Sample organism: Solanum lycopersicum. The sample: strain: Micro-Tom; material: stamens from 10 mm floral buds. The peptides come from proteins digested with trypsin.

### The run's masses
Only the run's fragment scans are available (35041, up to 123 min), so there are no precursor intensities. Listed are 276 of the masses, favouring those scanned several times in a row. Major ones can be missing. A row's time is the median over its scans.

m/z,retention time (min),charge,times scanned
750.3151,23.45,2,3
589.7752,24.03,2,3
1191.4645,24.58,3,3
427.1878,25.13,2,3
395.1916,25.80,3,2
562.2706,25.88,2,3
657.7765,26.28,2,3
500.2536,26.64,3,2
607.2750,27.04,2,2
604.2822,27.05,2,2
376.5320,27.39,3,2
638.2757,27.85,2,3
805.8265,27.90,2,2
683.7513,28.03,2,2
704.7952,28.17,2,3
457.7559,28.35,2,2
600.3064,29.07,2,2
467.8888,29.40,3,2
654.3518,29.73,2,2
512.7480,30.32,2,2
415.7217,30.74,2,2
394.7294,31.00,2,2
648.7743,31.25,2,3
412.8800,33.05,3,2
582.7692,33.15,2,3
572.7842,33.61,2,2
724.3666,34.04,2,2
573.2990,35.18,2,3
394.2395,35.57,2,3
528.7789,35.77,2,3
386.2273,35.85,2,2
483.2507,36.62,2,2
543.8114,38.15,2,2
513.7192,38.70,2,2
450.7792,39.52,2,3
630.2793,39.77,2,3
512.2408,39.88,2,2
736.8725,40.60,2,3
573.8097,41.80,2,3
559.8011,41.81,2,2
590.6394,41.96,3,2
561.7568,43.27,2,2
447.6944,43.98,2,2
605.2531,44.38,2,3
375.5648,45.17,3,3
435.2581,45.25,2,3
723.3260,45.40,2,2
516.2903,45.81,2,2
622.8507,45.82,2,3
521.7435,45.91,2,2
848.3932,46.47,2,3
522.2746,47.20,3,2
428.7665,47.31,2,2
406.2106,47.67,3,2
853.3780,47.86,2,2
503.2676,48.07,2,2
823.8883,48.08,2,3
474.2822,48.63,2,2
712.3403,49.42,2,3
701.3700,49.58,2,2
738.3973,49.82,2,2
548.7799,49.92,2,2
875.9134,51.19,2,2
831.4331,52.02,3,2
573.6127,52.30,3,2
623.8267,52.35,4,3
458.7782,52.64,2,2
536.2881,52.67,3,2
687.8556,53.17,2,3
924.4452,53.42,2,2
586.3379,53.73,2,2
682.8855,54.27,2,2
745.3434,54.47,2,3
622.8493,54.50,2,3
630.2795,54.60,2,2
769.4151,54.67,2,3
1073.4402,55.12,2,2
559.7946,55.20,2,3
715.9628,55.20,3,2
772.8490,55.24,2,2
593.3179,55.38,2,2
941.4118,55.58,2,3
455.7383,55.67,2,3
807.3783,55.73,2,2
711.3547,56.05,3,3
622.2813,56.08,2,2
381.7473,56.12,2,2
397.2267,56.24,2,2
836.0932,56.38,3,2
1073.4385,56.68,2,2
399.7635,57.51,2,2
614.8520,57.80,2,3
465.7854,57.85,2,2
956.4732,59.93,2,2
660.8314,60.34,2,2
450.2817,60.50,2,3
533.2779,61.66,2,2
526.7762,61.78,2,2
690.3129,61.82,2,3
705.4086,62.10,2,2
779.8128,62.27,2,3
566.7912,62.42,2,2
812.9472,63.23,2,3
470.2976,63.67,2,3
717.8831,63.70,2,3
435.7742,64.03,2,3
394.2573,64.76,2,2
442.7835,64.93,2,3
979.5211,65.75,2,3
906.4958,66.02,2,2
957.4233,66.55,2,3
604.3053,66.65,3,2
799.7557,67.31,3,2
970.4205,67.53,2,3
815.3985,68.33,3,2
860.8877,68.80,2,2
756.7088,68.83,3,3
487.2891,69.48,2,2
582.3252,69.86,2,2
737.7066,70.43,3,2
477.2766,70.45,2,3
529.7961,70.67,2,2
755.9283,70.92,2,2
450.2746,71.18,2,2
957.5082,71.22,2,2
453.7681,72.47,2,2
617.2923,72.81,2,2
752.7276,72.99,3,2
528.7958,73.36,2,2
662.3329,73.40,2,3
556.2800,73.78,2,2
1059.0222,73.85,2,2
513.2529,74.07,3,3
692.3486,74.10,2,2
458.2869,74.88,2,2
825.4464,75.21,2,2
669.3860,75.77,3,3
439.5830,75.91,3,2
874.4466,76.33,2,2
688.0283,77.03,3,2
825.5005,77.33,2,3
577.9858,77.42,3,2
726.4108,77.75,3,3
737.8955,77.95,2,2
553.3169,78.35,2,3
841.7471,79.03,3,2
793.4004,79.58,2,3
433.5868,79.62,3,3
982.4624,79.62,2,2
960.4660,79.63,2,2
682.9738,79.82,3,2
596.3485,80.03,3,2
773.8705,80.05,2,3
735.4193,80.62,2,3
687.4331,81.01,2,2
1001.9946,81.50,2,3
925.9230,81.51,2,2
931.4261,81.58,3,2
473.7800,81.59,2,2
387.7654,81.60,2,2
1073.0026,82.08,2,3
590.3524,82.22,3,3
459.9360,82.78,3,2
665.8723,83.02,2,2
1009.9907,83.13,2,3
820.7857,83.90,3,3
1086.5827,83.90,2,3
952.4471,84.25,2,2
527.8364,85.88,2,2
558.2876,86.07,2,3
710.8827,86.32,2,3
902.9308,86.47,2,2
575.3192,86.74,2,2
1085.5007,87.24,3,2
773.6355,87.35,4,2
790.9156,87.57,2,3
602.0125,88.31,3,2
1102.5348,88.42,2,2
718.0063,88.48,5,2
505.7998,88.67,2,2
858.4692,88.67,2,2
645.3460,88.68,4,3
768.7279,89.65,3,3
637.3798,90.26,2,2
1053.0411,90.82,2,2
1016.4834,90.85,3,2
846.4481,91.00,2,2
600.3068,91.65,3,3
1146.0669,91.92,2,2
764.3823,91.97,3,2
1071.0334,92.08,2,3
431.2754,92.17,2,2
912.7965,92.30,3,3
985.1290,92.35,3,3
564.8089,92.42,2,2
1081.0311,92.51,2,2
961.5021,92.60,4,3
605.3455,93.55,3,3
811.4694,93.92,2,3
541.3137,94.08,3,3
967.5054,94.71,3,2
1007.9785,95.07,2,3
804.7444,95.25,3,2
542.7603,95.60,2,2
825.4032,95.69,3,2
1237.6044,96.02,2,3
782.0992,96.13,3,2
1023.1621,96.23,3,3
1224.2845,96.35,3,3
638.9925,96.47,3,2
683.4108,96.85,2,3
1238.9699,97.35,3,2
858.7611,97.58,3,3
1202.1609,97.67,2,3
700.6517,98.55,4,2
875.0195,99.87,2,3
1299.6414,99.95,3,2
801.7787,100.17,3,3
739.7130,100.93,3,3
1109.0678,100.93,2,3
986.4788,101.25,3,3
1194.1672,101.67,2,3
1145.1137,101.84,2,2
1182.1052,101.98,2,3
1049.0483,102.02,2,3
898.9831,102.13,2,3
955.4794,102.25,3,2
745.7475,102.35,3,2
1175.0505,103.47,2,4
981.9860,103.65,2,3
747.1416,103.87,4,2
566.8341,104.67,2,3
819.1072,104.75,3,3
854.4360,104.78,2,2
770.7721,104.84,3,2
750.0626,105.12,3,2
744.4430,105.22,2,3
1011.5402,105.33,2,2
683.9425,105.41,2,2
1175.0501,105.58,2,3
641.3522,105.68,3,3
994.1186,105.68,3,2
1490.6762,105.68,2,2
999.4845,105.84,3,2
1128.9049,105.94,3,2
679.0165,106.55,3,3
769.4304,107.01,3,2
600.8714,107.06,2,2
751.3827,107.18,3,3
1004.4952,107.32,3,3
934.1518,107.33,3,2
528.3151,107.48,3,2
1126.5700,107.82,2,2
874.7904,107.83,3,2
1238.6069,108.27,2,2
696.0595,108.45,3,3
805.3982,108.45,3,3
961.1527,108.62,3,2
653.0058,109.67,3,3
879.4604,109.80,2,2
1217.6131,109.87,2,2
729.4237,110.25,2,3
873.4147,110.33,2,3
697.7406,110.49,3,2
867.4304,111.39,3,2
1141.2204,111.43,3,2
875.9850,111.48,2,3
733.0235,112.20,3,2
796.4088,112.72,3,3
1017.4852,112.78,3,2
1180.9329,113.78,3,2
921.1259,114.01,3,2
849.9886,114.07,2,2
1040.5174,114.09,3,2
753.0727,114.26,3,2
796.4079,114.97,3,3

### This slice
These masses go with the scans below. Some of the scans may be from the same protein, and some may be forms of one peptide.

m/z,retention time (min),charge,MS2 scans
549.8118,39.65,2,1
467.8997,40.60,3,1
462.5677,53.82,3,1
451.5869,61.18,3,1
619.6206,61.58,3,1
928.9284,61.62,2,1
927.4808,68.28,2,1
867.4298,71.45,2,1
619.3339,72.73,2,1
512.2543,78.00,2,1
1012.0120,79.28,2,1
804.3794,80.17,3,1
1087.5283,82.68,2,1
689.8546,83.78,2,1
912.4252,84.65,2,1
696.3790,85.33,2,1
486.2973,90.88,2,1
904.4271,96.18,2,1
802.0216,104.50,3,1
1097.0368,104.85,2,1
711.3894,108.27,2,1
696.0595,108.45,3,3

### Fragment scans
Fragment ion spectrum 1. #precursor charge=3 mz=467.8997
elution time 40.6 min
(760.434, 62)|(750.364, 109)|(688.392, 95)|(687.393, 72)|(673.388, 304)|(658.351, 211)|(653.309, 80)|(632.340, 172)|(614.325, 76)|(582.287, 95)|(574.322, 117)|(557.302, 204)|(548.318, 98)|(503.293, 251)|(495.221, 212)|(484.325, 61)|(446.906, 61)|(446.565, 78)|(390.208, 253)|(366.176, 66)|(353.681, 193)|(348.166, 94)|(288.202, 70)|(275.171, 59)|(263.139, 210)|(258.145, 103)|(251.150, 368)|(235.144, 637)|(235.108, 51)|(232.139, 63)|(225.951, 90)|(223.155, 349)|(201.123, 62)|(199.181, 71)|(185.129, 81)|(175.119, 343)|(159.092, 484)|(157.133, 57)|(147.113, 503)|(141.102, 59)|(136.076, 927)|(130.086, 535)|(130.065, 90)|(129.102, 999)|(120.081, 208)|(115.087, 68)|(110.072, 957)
Best candidate: HLDEM(ox)KELGWK (0.99)
Protein: Alpha/beta hydrolase fold-3 domain-containing protein (LOC101244774, A0A3Q7GU85)
Fragment assignments: 110.072 (imm(H)), 129.102 (y1-18), 130.086 (y1-17), 147.113 (y1), 159.092 (imm(W)), 223.155 (a2), 251.150 (b2), 258.145 (int(KE)), 348.166 (b3-18), 366.176 (b3), 390.208 (y3), 446.565 (precursor-64^3), 495.221 (b4), 503.293 (y4), 614.325 (y5-18), 632.340 (y5), 760.434 (y6)

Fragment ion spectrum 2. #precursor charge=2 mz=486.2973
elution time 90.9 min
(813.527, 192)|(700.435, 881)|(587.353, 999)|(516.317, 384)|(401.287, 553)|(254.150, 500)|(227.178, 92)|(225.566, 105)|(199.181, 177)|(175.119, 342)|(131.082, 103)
Best candidate: GTLLADLLR (0.99)
Protein: Protein arginine methyltransferase NDUFAF7 (LOC101260683, A0A3Q7FAU9)
Fragment assignments: 131.082 (a2), 175.119 (y1), 199.181 (int(LL-28)), 227.178 (int(LL)), 254.150 (b3-18), 401.287 (y3), 516.317 (y4), 587.353 (y5), 700.435 (y6), 813.527 (y7)

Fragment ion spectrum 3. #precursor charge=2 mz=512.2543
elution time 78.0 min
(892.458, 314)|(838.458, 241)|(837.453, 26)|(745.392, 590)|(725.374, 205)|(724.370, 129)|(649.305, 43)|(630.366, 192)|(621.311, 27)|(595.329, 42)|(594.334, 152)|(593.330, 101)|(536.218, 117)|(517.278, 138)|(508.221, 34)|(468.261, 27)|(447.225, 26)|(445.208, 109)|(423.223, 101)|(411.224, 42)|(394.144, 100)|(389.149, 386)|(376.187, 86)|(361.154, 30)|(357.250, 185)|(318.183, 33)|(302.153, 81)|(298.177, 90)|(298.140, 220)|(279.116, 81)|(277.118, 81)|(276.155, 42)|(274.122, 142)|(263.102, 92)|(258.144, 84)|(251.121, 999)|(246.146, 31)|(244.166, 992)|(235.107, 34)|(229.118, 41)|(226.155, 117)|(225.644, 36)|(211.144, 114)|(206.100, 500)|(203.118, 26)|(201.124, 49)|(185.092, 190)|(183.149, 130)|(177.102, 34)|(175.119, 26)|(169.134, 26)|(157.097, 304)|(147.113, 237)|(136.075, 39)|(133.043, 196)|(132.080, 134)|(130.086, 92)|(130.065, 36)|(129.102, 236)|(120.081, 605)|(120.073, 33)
Best candidate: MFDLC(cam)LPK (0.99)
Protein: Alpha/beta hydrolase fold-3 domain-containing protein (LOC101244774, A0A3Q7GU85)
Fragment assignments: 120.081 (imm(F)), 129.102 (y1-18), 130.086 (y1-17), 133.043 (imm(C(cam))), 147.113 (y1), 183.149 (int(LP-28)), 201.124 (int(DL-28)), 211.144 (int(LP)), 226.155 (y2-18), 229.118 (int(DL)), 235.107 (int(FD-28)), 244.166 (y2), 251.121 (a2), 263.102 (int(FD)), 274.122 (int(LC(cam))), 279.116 (b2), 357.250 (y3), 376.187 (int(FDL)), 389.149 (int(DLC(cam))), 394.144 (b3), 517.278 (y4), 536.218 (int(FDLC(cam))), 630.366 (y5), 745.392 (y6), 892.458 (y7)

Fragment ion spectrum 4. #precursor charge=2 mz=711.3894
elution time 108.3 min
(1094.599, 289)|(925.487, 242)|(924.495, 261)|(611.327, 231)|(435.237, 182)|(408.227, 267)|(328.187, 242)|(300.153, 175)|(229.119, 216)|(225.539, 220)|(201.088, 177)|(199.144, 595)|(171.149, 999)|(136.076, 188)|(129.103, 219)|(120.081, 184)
Best candidate: VVEAVEAIMSFVK (0.90)
Protein: Uncharacterized protein (LOC101258695, A0A3Q7EHR9)
Fragment assignments: 120.081 (imm(F)), 129.103 (y1-18), 171.149 (a2), 199.144 (b2), 201.088 (int(EA)), 229.119 (int(VE)), 328.187 (b3), 611.327 (y5), 924.495 (y8), 1094.599 (y10)

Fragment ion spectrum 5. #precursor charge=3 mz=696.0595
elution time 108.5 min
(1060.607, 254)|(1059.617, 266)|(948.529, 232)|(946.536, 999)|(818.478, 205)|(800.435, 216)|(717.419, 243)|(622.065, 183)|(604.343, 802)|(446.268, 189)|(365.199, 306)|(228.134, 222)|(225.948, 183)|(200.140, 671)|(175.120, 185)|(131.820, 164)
Best candidate: QVPAYVAAQVLGATLASGTLR (0.90)
Protein: Uncharacterized protein (LOC101246598, A0A3Q7FD37)
Fragment assignments: 175.120 (y1), 200.140 (a2), 228.134 (b2), 446.268 (y4), 604.343 (y6), 717.419 (y7), 800.435 (b8), 818.478 (y8), 946.536 (y10), 1059.617 (y11)

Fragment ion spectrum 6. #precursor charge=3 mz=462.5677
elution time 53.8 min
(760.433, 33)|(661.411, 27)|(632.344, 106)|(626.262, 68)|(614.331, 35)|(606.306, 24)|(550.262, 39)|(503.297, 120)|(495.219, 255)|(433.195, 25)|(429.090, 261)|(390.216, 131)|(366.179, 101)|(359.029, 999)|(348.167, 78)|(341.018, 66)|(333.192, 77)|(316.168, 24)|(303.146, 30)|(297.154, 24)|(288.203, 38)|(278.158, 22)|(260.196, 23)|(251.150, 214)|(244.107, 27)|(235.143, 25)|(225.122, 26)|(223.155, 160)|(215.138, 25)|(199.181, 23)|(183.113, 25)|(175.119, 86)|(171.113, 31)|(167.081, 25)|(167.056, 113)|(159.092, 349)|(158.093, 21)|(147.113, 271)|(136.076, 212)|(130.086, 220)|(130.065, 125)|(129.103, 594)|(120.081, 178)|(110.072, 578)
Compared with scan 1, the neutral mass is about 16.00 Da lighter. Recurring here: that scan's b2, b3, b4, y1, y3, y4, y5 and y6.
Best candidate: HLDEMKELGWK (0.99)
Protein: Alpha/beta hydrolase fold-3 domain-containing protein (LOC101244774, A0A3Q7GU85)
Fragment assignments: 110.072 (imm(H)), 129.103 (y1-18), 130.086 (y1-17), 147.113 (y1), 159.092 (imm(W)), 171.113 (int(LG)), 223.155 (a2), 244.107 (int(GW)), 251.150 (b2), 316.168 (y2-17), 333.192 (y2), 348.167 (b3-18), 366.179 (b3), 390.216 (y3), 433.195 (b7-18^2), 495.219 (b4), 503.297 (y4), 614.331 (y5-18), 626.262 (b5), 632.344 (y5), 760.433 (y6)

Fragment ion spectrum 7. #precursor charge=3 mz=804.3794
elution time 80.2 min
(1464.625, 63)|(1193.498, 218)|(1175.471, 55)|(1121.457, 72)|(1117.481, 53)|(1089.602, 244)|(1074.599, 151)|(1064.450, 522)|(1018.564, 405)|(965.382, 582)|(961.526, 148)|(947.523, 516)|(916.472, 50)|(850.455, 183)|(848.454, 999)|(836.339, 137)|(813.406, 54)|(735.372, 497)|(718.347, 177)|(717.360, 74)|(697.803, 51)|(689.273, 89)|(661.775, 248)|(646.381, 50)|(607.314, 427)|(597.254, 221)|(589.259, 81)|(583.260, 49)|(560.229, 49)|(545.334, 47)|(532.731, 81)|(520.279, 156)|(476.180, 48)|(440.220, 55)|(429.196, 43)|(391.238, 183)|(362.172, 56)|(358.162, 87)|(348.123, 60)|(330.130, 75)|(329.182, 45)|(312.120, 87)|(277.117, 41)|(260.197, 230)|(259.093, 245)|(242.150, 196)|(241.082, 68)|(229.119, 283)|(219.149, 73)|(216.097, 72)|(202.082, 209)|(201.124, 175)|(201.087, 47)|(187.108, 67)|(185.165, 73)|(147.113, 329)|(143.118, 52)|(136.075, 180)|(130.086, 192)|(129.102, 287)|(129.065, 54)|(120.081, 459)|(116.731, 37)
Best candidate: SNDDKEFEVEEAAVIQSEMIK (0.99)
Protein: SKP1-like protein (SSK1, A0A075TYQ6)
Fragment assignments: 120.081 (imm(F)), 129.102 (y1-18), 130.086 (y1-17), 147.113 (y1), 201.087 (int(EA)), 201.124 (int(EV-28)), 202.082 (b2), 216.097 (int(QS)), 229.119 (int(EV)), 241.082 (int(EE-18)), 242.150 (int(IQ)), 259.093 (int(EE)), 260.197 (y2), 277.117 (int(EF)), 312.120 (int(EEA-18)), 329.182 (int(IQS)), 330.130 (int(EEA)), 348.123 (int(SEM)), 358.162 (int(EVE)), 391.238 (y3), 429.196 (int(VEEA)), 476.180 (int(QSEM)), 520.279 (y4), 532.731 (b9^2), 560.229 (b5), 597.254 (b10^2), 607.314 (y5), 661.775 (b11^2), 689.273 (b6), 717.360 (y6-18), 718.347 (y6-17), 735.372 (y6), 836.339 (b7), 848.454 (y7), 947.523 (y8), 965.382 (b8), 1018.564 (y9), 1064.450 (b9), 1089.602 (y10), 1193.498 (b10), 1464.625 (b13)

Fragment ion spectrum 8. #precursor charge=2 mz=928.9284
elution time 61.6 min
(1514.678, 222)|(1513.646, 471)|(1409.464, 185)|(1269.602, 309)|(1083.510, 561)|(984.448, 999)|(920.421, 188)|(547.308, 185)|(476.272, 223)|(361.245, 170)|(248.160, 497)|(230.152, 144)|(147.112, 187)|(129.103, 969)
Best candidate: NTKDEWVC(cam)NYADLTK (0.99)
Protein: Alpha/beta hydrolase fold-3 domain-containing protein (LOC101244774, A0A3Q7GU85)
Fragment assignments: 129.103 (y1-18), 147.112 (y1), 230.152 (y2-18), 248.160 (y2), 361.245 (y3), 476.272 (y4), 547.308 (y5), 920.421 (precursor-17^2), 984.448 (y8), 1083.510 (y9), 1269.602 (y10), 1513.646 (y12)

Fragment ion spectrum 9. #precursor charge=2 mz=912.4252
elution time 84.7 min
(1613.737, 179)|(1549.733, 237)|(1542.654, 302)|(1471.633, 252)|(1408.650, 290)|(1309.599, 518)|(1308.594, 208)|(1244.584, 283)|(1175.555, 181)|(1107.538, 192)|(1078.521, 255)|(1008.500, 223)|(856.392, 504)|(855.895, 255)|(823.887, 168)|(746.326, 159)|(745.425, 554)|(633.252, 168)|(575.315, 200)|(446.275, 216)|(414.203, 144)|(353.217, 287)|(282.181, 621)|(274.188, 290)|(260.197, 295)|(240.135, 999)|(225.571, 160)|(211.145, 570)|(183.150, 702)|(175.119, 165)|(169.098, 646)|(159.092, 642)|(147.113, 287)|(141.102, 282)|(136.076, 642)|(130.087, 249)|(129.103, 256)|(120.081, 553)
Best candidate: LPAAYDDAM(ox)DGLEWLK (0.99)
Protein: Alpha/beta hydrolase fold-3 domain-containing protein (LOC101244774, A0A3Q7GU85)
Fragment assignments: 129.103 (y1-18), 130.087 (y1-17), 136.076 (imm(Y)), 141.102 (int(PA-28)), 147.113 (y1), 159.092 (imm(W)), 169.098 (int(PA)), 183.150 (a2), 211.145 (b2), 240.135 (int(PAA)), 260.197 (y2), 282.181 (b3), 353.217 (b4), 446.275 (y3), 575.315 (y4), 633.252 (int(PAAYDD)), 745.425 (y6), 746.326 (b7), 823.887 (y15-64^2), 855.895 (y15^2), 856.392 (y15^2 M+1), 1078.521 (y9), 1175.555 (y10-18), 1244.584 (y11-64), 1308.594 (y11), 1471.633 (y12), 1542.654 (y13), 1613.737 (y14)

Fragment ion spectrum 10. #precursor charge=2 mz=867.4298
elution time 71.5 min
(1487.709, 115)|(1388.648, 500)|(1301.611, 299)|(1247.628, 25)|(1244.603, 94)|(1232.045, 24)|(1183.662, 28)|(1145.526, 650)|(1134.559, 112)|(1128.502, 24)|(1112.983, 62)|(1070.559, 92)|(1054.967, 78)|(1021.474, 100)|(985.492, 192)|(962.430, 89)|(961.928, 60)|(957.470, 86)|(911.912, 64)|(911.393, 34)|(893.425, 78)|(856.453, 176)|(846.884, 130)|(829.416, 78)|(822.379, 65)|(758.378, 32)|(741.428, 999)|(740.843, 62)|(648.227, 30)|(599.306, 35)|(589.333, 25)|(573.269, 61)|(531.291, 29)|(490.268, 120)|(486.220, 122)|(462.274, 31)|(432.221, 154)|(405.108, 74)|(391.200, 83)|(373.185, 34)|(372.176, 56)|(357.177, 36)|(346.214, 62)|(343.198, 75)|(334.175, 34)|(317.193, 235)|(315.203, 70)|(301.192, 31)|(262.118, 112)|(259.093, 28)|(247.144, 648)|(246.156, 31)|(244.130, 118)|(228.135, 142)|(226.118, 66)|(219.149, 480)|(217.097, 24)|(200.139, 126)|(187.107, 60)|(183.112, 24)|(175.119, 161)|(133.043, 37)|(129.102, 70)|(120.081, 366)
Best candidate: VFVSGVC(cam)EDPLVDAAR (0.99)
Protein: Alpha/beta hydrolase fold-3 domain-containing protein (LOC101244774, A0A3Q7GU85)
Fragment assignments: 120.081 (imm(F)), 133.043 (imm(C(cam))), 175.119 (y1), 187.107 (int(VS)), 219.149 (a2), 226.118 (int(VSG-18)), 244.130 (int(VSG)), 246.156 (y2), 247.144 (b2), 317.193 (y3), 334.175 (int(FVS)), 343.198 (int(VSGV)), 346.214 (b3), 357.177 (int(VDAA)), 391.200 (int(FVSG)), 405.108 (int(C(cam)ED)), 432.221 (y4), 462.274 (a5), 490.268 (b5), 531.291 (y5), 573.269 (y10^2), 589.333 (b6), 741.428 (y7), 856.453 (y8), 985.492 (y9), 1128.502 (y10-17), 1145.526 (y10), 1244.603 (y11), 1301.611 (y12), 1388.648 (y13), 1487.709 (y14)

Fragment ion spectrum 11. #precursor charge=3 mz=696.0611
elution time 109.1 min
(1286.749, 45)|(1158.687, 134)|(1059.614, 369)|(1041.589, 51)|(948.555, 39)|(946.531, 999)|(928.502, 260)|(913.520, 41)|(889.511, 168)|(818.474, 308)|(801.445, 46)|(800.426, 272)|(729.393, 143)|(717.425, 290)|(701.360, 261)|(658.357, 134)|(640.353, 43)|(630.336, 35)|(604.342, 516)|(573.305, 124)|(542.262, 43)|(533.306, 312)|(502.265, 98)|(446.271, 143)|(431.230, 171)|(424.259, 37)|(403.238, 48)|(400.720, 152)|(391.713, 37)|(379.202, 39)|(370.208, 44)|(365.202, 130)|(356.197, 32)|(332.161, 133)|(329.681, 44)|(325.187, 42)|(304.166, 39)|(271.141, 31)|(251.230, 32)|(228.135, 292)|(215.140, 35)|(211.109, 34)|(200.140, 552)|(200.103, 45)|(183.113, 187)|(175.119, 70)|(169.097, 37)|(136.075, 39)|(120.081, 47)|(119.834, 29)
Same precursor as scan 5. Shared peaks include that scan's b8, y1, y4, y6, y7, y8, y10 and y11.
Best candidate: QVPAYVAAQVLGATLASGTLR (0.99)
Protein: Uncharacterized protein (LOC101246598, A0A3Q7FD37)
Fragment assignments: 136.075 (imm(Y)), 169.097 (int(PA)), 175.119 (y1), 200.103 (int(AQ)), 200.140 (a2), 211.109 (b2-17), 215.140 (int(TL)), 228.135 (b2), 271.141 (int(AAQ)), 325.187 (b3), 332.161 (int(PAY)), 370.208 (int(VAAQ)), 379.202 (b4-17), 431.230 (int(VPAY)), 446.271 (y4), 502.265 (int(PAYVA)), 533.306 (y5), 542.262 (b5-17), 573.305 (int(PAYVAA)), 604.342 (y6), 658.357 (b6), 717.425 (y7), 729.393 (b7), 800.426 (b8), 801.445 (y8-17), 818.474 (y8), 889.511 (y9), 946.531 (y10), 1059.614 (y11), 1158.687 (y12), 1286.749 (y13)

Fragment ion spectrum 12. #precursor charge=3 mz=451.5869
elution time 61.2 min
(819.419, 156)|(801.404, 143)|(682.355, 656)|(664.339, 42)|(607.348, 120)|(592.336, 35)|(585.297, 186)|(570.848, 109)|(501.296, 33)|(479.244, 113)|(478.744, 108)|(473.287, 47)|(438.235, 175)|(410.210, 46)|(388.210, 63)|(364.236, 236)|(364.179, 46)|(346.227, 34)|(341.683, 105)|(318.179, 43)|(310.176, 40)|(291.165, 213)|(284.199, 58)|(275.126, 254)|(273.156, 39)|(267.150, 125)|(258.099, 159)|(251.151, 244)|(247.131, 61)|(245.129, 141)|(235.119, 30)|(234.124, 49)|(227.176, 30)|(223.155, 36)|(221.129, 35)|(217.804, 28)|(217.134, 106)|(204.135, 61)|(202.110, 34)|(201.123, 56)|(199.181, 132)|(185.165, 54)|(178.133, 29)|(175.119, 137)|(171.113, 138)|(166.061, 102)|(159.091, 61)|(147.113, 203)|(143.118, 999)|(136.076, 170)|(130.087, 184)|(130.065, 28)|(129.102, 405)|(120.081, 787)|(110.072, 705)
Best candidate: GLLLHHPFFSGK (0.99)
Protein: Alpha/beta hydrolase fold-3 domain-containing protein (LOC101244774, A0A3Q7GU85)
Fragment assignments: 110.072 (imm(H)), 120.081 (imm(F)), 129.102 (y1-18), 130.087 (y1-17), 143.118 (a2), 147.113 (y1), 171.113 (b2), 199.181 (int(LL-28)), 204.135 (y2), 217.134 (int(PF-28)), 223.155 (int(LH-28)), 227.176 (int(LL)), 235.119 (int(HP)), 245.129 (int(PF)), 247.131 (int(HH-28)), 251.151 (int(LH)), 273.156 (y3-18), 275.126 (int(HH)), 284.199 (b3), 291.165 (y3), 341.683 (y6^2), 364.236 (int(LLH)), 388.210 (int(LHH)), 410.210 (y7^2), 438.235 (y4), 478.744 (y8^2), 479.244 (y8^2 M+1), 501.296 (int(LLHH)), 585.297 (y5), 664.339 (y6-18), 682.355 (y6), 801.404 (y7-18), 819.419 (y7)

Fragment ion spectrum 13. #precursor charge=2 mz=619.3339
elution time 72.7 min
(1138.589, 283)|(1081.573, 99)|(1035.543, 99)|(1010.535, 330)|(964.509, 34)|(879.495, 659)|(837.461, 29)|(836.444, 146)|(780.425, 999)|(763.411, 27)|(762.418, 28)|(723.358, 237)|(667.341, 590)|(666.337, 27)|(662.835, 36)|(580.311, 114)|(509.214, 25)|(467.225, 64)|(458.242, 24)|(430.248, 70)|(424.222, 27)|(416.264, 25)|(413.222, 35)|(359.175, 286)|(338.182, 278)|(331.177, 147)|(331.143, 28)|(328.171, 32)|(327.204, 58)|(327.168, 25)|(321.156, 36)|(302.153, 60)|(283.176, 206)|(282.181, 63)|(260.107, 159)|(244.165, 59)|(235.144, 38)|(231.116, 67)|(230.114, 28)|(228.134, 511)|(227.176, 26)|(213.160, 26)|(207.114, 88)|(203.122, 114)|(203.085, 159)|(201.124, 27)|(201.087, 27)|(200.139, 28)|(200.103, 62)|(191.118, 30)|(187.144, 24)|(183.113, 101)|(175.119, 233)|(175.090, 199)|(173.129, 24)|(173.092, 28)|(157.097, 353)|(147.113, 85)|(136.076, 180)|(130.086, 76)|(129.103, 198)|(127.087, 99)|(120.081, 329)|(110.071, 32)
Best candidate: VGAMVISLEYR (0.99)
Protein: Alpha/beta hydrolase fold-3 domain-containing protein (LOC101244774, A0A3Q7GU85)
Fragment assignments: 129.103 (a2), 136.076 (imm(Y)), 157.097 (b2), 173.129 (int(IS-28)), 175.090 (int(AM-28)), 175.119 (y1), 183.113 (int(IS-18)), 200.139 (a3), 201.124 (int(IS)), 203.085 (int(AM)), 203.122 (int(MV-28)), 213.160 (int(VI)), 228.134 (b3), 231.116 (int(MV)), 260.107 (int(GAM)), 302.153 (int(AMV)), 321.156 (y2-17), 338.182 (y2), 359.175 (b4), 430.248 (a5), 458.242 (b5), 467.225 (y3), 580.311 (y4), 667.341 (y5), 762.418 (y6-18), 780.425 (y6), 879.495 (y7), 1010.535 (y8), 1081.573 (y9), 1138.589 (y10)

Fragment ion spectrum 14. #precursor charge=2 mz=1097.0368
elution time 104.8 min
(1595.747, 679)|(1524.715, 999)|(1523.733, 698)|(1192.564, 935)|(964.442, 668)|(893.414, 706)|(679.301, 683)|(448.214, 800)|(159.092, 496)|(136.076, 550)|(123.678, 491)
Best candidate: ATLPDTASMIDLASNMISEGR (0.90)
Protein: Uncharacterized protein (LOC101258695, A0A3Q7EHR9)
Fragment assignments: 448.214 (y4), 893.414 (y8), 964.442 (y9), 1192.564 (y11), 1523.733 (y14)

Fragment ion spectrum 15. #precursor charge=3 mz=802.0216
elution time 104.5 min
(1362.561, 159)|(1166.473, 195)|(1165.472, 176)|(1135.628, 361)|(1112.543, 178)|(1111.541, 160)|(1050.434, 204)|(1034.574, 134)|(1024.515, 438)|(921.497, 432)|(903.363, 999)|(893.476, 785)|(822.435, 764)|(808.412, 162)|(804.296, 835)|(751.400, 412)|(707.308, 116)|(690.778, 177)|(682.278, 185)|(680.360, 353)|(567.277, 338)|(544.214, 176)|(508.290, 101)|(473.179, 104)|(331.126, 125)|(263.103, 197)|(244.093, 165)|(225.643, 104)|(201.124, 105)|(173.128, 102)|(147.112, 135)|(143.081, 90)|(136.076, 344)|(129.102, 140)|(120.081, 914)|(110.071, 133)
Best candidate: DGYHAMEVFDQSMAAALYDAAK (0.99)
Protein: Alpha/beta hydrolase fold-3 domain-containing protein (LOC101244774, A0A3Q7GU85)
Fragment assignments: 110.071 (imm(H)), 120.081 (imm(F)), 129.102 (y1-18), 136.076 (imm(Y)), 143.081 (int(AA)), 147.112 (y1), 201.124 (y2-17), 244.093 (int(DQ)), 263.103 (int(FD)), 331.126 (int(DQS)), 473.179 (b4), 544.214 (b5), 567.277 (y5), 680.360 (y6), 690.778 (b12^2), 751.400 (y7), 804.296 (b7), 822.435 (y8), 893.476 (y9), 903.363 (b8), 1024.515 (y10), 1050.434 (b9), 1111.541 (y11), 1112.543 (y11 M+1), 1165.472 (b10), 1166.473 (b10 M+1)

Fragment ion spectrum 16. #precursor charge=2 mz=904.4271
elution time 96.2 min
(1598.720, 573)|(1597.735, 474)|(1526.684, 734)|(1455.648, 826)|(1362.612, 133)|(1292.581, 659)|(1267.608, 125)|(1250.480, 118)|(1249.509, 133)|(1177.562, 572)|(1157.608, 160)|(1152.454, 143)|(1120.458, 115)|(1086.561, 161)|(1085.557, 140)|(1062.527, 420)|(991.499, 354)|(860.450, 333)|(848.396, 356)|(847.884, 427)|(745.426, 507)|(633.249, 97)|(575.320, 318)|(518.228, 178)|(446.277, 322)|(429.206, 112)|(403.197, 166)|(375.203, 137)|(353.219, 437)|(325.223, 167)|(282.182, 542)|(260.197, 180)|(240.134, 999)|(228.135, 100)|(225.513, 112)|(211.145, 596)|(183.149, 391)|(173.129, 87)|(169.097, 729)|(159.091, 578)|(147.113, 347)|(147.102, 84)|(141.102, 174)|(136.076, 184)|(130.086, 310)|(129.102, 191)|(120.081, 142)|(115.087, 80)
Compared with scan 9, the neutral mass is about 16.00 Da lighter. Recurring here: scan 9's b2, b3, b4, y1, y2, y3, y4 and y6. Shifted by that mass: scan 9's y9 to 1062.527, y11 to 1292.581, y12 to 1455.648, y13 to 1526.684, y14 to 1597.735.
Best candidate: LPAAYDDAMDGLEWLK (0.90)
Protein: Alpha/beta hydrolase fold-3 domain-containing protein (LOC101244774, A0A3Q7GU85)
Fragment assignments: 129.102 (y1-18), 130.086 (y1-17), 136.076 (imm(Y)), 141.102 (int(PA-28)), 147.113 (y1), 159.091 (imm(W)), 169.097 (int(PA)), 183.149 (a2), 211.145 (b2), 240.134 (int(PAA)), 260.197 (y2), 282.182 (b3), 325.223 (a4), 353.219 (b4), 403.197 (int(PAAY)), 446.277 (y3), 518.228 (int(PAAYD)), 575.320 (y4), 633.249 (int(PAAYDD)), 745.426 (y6), 847.884 (y15^2), 860.450 (y7), 991.499 (y8), 1062.527 (y9), 1120.458 (b11), 1177.562 (y10), 1292.581 (y11), 1455.648 (y12), 1526.684 (y13), 1597.735 (y14)

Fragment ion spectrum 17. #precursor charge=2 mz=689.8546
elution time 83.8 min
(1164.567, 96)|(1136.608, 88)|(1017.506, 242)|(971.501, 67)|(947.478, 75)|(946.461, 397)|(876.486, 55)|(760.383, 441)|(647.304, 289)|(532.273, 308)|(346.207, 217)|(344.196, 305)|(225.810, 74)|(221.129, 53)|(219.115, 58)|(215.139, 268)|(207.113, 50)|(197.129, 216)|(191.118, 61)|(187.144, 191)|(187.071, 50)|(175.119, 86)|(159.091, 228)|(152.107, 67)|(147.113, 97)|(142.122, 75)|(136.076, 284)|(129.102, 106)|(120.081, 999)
Best candidate: LTFAWLDGEAQK (0.99)
Protein: Uncharacterized protein (A0A3Q7FU21)
Fragment assignments: 120.081 (imm(F)), 129.102 (y1-18), 147.113 (y1), 159.091 (imm(W)), 187.071 (int(GE)), 187.144 (a2), 191.118 (int(FA-28)), 197.129 (b2-18), 215.139 (b2), 219.115 (int(FA)), 344.196 (b3-18), 346.207 (y3), 532.273 (y5), 647.304 (y6), 760.383 (y7), 946.461 (y8), 1017.506 (y9), 1164.567 (y10)

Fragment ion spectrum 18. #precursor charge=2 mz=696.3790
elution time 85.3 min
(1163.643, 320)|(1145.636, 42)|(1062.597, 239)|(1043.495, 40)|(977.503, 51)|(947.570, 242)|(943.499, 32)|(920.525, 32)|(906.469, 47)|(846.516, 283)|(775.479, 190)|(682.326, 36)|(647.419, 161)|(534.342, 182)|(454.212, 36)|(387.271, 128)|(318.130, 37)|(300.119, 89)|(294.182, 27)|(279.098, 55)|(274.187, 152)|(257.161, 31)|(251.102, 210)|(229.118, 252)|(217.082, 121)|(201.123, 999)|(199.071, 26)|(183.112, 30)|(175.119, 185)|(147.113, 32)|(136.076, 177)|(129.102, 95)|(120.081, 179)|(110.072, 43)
Best candidate: DITDTAQLFIVR (0.99)
Protein: Uncharacterized protein (A0A3Q7FU21)
Fragment assignments: 120.081 (imm(F)), 175.119 (y1), 199.071 (int(TD-18)), 201.123 (a2), 217.082 (int(TD)), 229.118 (b2), 257.161 (y2-17), 274.187 (y2), 300.119 (int(TDT-18)), 318.130 (int(TDT)), 387.271 (y3), 534.342 (y4), 647.419 (y5), 775.479 (y6), 846.516 (y7), 947.570 (y8), 1062.597 (y9), 1145.636 (y10-18), 1163.643 (y10)

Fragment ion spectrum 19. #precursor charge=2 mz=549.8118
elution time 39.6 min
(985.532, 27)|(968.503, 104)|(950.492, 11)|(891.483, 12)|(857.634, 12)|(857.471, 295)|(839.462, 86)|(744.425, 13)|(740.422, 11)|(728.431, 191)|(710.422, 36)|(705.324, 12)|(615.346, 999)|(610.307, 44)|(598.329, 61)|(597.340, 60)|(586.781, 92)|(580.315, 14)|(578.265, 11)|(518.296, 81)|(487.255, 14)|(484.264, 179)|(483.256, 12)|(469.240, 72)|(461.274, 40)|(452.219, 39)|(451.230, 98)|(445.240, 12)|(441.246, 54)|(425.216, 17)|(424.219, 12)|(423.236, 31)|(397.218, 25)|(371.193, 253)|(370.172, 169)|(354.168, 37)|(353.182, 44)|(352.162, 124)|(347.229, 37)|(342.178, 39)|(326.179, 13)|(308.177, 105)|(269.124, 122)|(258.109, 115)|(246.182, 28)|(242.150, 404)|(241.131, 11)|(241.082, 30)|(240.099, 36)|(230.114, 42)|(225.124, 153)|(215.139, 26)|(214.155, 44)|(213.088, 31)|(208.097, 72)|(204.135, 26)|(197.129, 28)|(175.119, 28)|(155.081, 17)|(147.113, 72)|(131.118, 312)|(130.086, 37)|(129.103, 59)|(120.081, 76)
Best candidate: IQELPGNTVK (0.99)
Protein: Alpha/beta hydrolase fold-3 domain-containing protein (LOC101244774, A0A3Q7GU85)
Fragment assignments: 129.103 (y1-18), 130.086 (y1-17), 147.113 (y1), 155.081 (int(PG)), 214.155 (a2), 225.124 (b2-17), 230.114 (int(QE-28)), 240.099 (int(QE-18)), 242.150 (b2), 246.182 (y2), 258.109 (int(QE)), 269.124 (int(PGN)), 308.177 (y6^2), 347.229 (y3), 353.182 (b3-18), 354.168 (b3-17), 370.172 (int(PGNT)), 371.193 (b3), 461.274 (y4), 469.240 (int(PGNTV)), 484.264 (y9-18^2), 518.296 (y5), 597.340 (y6-18), 615.346 (y6), 710.422 (y7-18), 728.431 (y7), 839.462 (y8-18), 857.471 (y8), 968.503 (y9-17), 985.532 (y9)

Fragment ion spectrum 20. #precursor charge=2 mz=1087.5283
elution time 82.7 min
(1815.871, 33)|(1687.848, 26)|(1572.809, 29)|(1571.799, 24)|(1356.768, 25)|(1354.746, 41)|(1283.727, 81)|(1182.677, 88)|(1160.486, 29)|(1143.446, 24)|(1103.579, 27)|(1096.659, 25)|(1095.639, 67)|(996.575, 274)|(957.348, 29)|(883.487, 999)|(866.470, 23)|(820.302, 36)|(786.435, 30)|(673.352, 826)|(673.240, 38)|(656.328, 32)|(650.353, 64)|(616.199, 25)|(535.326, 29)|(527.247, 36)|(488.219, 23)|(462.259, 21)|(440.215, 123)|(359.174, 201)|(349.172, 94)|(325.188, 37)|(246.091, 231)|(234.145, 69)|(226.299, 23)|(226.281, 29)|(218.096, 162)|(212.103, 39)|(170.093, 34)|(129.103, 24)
Best candidate: NMIEDGC(cam)ATSVIPLPNIDSK (0.99)
Protein: SKP1-like protein (SSK1, A0A075TYQ6)
Fragment assignments: 129.103 (y1-18), 212.103 (int(PN)), 218.096 (a2), 234.145 (y2), 246.091 (b2), 325.188 (int(LPN)), 349.172 (y3), 359.174 (b3), 440.215 (int(PNID)), 462.259 (y4), 488.219 (b4), 527.247 (int(PNIDS)), 535.326 (int(PLPNI)), 650.353 (int(PLPNID)), 656.328 (y6-17), 673.352 (y6), 786.435 (y7), 820.302 (b7), 866.470 (y8-17), 883.487 (y8), 996.575 (y9), 1095.639 (y10), 1160.486 (b11-18), 1182.677 (y11), 1283.727 (y12), 1354.746 (y13), 1571.799 (y15), 1572.809 (y15 M+1), 1815.871 (y17)

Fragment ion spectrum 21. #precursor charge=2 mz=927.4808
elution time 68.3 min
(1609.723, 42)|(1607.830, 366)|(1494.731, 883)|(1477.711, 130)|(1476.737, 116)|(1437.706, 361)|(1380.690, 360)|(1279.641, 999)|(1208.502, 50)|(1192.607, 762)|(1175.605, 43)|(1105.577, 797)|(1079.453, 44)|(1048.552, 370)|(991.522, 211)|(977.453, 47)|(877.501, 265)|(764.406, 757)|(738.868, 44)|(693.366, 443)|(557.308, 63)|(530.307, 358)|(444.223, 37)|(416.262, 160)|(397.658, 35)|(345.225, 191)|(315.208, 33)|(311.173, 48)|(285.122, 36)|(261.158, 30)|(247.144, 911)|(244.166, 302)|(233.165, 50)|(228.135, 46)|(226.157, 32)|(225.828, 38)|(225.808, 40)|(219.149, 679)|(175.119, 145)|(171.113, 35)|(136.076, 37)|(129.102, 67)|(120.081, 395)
Best candidate: VFLGGTSSGGNIAYNAGLR (0.99)
Protein: Alpha/beta hydrolase fold-3 domain-containing protein (LOC101244774, A0A3Q7GU85)
Fragment assignments: 120.081 (imm(F)), 136.076 (imm(Y)), 171.113 (int(LG)), 175.119 (y1), 219.149 (a2), 228.135 (int(NI)), 233.165 (int(FL-28)), 247.144 (b2), 261.158 (int(FL)), 345.225 (y3), 416.262 (y4), 530.307 (y5), 557.308 (b6-18), 693.366 (y6), 738.868 (y16-18^2), 764.406 (y7), 991.522 (y9), 1048.552 (y10), 1105.577 (y11), 1192.607 (y12), 1279.641 (y13), 1380.690 (y14), 1437.706 (y15), 1476.737 (y16-18), 1477.711 (y16-17), 1494.731 (y16), 1607.830 (y17)

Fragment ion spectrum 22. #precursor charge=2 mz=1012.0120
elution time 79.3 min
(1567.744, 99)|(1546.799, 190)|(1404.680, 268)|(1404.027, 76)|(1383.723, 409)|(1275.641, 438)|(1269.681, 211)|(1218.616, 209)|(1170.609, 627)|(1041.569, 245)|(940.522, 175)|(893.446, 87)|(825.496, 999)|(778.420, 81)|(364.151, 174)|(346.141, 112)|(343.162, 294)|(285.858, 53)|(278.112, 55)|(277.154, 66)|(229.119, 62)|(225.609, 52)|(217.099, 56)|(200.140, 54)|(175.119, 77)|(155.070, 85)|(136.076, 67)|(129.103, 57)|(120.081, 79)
Best candidate: FSELYNVETDPAAQLVAR (0.99)
Protein: Uncharacterized protein (A0A3Q7FU21)
Fragment assignments: 120.081 (imm(F)), 136.076 (imm(Y)), 175.119 (y1), 217.099 (b2-18), 277.154 (int(LY)), 278.112 (int(YN)), 346.141 (b3-18), 364.151 (b3), 825.496 (y8), 940.522 (y9), 1041.569 (y10), 1170.609 (y11), 1269.681 (y12), 1383.723 (y13), 1546.799 (y14)
Probable co-eluting peptide: VENLYEGPLDDAYANAIR/2 at m/z 1011.99, with 229.119 (b2), 343.162 (b3), 778.420 (y7), 893.446 (y8), 1218.616 (y11), 1275.641 (y12), 1404.680 (y13), 1567.744 (y14)

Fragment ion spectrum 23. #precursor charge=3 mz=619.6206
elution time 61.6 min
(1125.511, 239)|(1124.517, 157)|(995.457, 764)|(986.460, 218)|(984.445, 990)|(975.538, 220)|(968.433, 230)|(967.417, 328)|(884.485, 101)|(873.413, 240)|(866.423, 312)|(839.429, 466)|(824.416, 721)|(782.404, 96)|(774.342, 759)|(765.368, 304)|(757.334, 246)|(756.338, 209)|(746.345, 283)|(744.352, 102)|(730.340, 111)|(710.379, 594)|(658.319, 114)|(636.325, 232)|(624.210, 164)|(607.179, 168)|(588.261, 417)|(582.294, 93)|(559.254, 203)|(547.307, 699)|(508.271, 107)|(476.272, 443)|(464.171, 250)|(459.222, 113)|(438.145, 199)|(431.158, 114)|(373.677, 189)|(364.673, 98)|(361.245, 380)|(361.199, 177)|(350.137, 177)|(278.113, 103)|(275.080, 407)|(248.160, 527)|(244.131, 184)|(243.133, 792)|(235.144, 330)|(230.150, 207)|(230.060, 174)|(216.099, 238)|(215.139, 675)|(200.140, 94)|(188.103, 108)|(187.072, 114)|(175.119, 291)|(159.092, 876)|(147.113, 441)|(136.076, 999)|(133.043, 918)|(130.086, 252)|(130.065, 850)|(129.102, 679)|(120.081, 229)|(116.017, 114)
The same neutral mass as scan 8, at another charge and at about the same time. Shared peaks include that scan's y1, y2, y3, y4, y5 and y8.
Best candidate: NTKDEWVC(cam)NYADLTK (0.99)
Protein: Alpha/beta hydrolase fold-3 domain-containing protein (LOC101244774, A0A3Q7GU85)
Fragment assignments: 129.102 (y1-18), 130.086 (y1-17), 133.043 (imm(C(cam))), 136.076 (imm(Y)), 147.113 (y1), 159.092 (imm(W)), 187.072 (int(AD)), 188.103 (a2), 215.139 (int(LT)), 216.099 (b2), 230.150 (y2-18), 244.131 (int(KD)), 248.160 (y2), 275.080 (int(C(cam)N)), 278.113 (int(NY)), 350.137 (int(YAD)), 361.245 (y3), 431.158 (int(DEW)), 438.145 (int(C(cam)NY)), 459.222 (b4), 476.272 (y4), 547.307 (y5), 559.254 (int(KDEW)), 588.261 (b5), 710.379 (y6), 746.345 (a6), 756.338 (b6-18), 757.334 (y12^2), 774.342 (b6), 824.416 (y7), 873.413 (b7), 967.417 (y8-17), 984.445 (y8)

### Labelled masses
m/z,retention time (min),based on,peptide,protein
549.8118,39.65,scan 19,IQELPGNTVK,Alpha/beta hydrolase fold-3 domain-containing protein (A0A3Q7GU85)
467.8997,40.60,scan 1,HLDEM(ox)KELGWK,Alpha/beta hydrolase fold-3 domain-containing protein (A0A3Q7GU85)
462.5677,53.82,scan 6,HLDEMKELGWK,Alpha/beta hydrolase fold-3 domain-containing protein (A0A3Q7GU85)
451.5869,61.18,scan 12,GLLLHHPFFSGK,Alpha/beta hydrolase fold-3 domain-containing protein (A0A3Q7GU85)
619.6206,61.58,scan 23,NTKDEWVC(cam)NYADLTK,Alpha/beta hydrolase fold-3 domain-containing protein (A0A3Q7GU85)
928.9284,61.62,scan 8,NTKDEWVC(cam)NYADLTK,Alpha/beta hydrolase fold-3 domain-containing protein (A0A3Q7GU85)
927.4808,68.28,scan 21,VFLGGTSSGGNIAYNAGLR,Alpha/beta hydrolase fold-3 domain-containing protein (A0A3Q7GU85)
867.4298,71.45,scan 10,VFVSGVC(cam)EDPLVDAAR,Alpha/beta hydrolase fold-3 domain-containing protein (A0A3Q7GU85)
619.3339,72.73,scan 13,VGAMVISLEYR,Alpha/beta hydrolase fold-3 domain-containing protein (A0A3Q7GU85)
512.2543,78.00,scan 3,MFDLC(cam)LPK,Alpha/beta hydrolase fold-3 domain-containing protein (A0A3Q7GU85)
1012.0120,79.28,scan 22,FSELYNVETDPAAQLVAR,Uncharacterized protein (A0A3Q7FU21)
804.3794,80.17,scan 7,SNDDKEFEVEEAAVIQSEMIK,SSK1
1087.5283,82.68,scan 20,NMIEDGC(cam)ATSVIPLPNIDSK,SSK1
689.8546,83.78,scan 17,LTFAWLDGEAQK,Uncharacterized protein (A0A3Q7FU21)
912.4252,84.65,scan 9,LPAAYDDAM(ox)DGLEWLK,Alpha/beta hydrolase fold-3 domain-containing protein (A0A3Q7GU85)
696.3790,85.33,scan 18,DITDTAQLFIVR,Uncharacterized protein (A0A3Q7FU21)
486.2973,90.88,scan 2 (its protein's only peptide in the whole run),GTLLADLLR,Protein arginine methyltransferase NDUFAF7 (A0A3Q7FAU9) (rests on one peptide)
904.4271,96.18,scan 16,LPAAYDDAMDGLEWLK,Alpha/beta hydrolase fold-3 domain-containing protein (A0A3Q7GU85)
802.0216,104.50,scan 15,DGYHAMEVFDQSMAAALYDAAK,Alpha/beta hydrolase fold-3 domain-containing protein (A0A3Q7GU85)
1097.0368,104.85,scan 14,ATLPDTASMIDLASNMISEGR,Uncharacterized protein (A0A3Q7EHR9)
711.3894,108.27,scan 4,VVEAVEAIMSFVK,Uncharacterized protein (A0A3Q7EHR9)
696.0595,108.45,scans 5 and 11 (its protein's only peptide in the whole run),QVPAYVAAQVLGATLASGTLR,Uncharacterized protein (A0A3Q7FD37) (rests on one peptide)

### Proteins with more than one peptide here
- Scans 1, 3, 6, 8, 9, 10, 12, 13, 15, 16, 19, 21 and 23: 10 peptides of Alpha/beta hydrolase fold-3 domain-containing protein (LOC101244774, A0A3Q7GU85). These scans cover residues 18-27, 110-120, 127-176, 191-202, 225-232, 251-277 and 296-317 of its 326 residues.
- Scans 4 and 14: 2 peptides of Uncharacterized protein (LOC101258695, A0A3Q7EHR9). These scans cover residues 197-217 and 318-330 of its 342 residues.
- Scans 7 and 20: 2 peptides of SKP1-like protein (SSK1, A0A075TYQ6). These scans cover residues 15-55 of its 181 residues.
- Scans 17, 18 and 22: 3 peptides of Uncharacterized protein (A0A3Q7FU21). These scans cover residues 51-62, 91-102 and 119-136 of its 340 residues.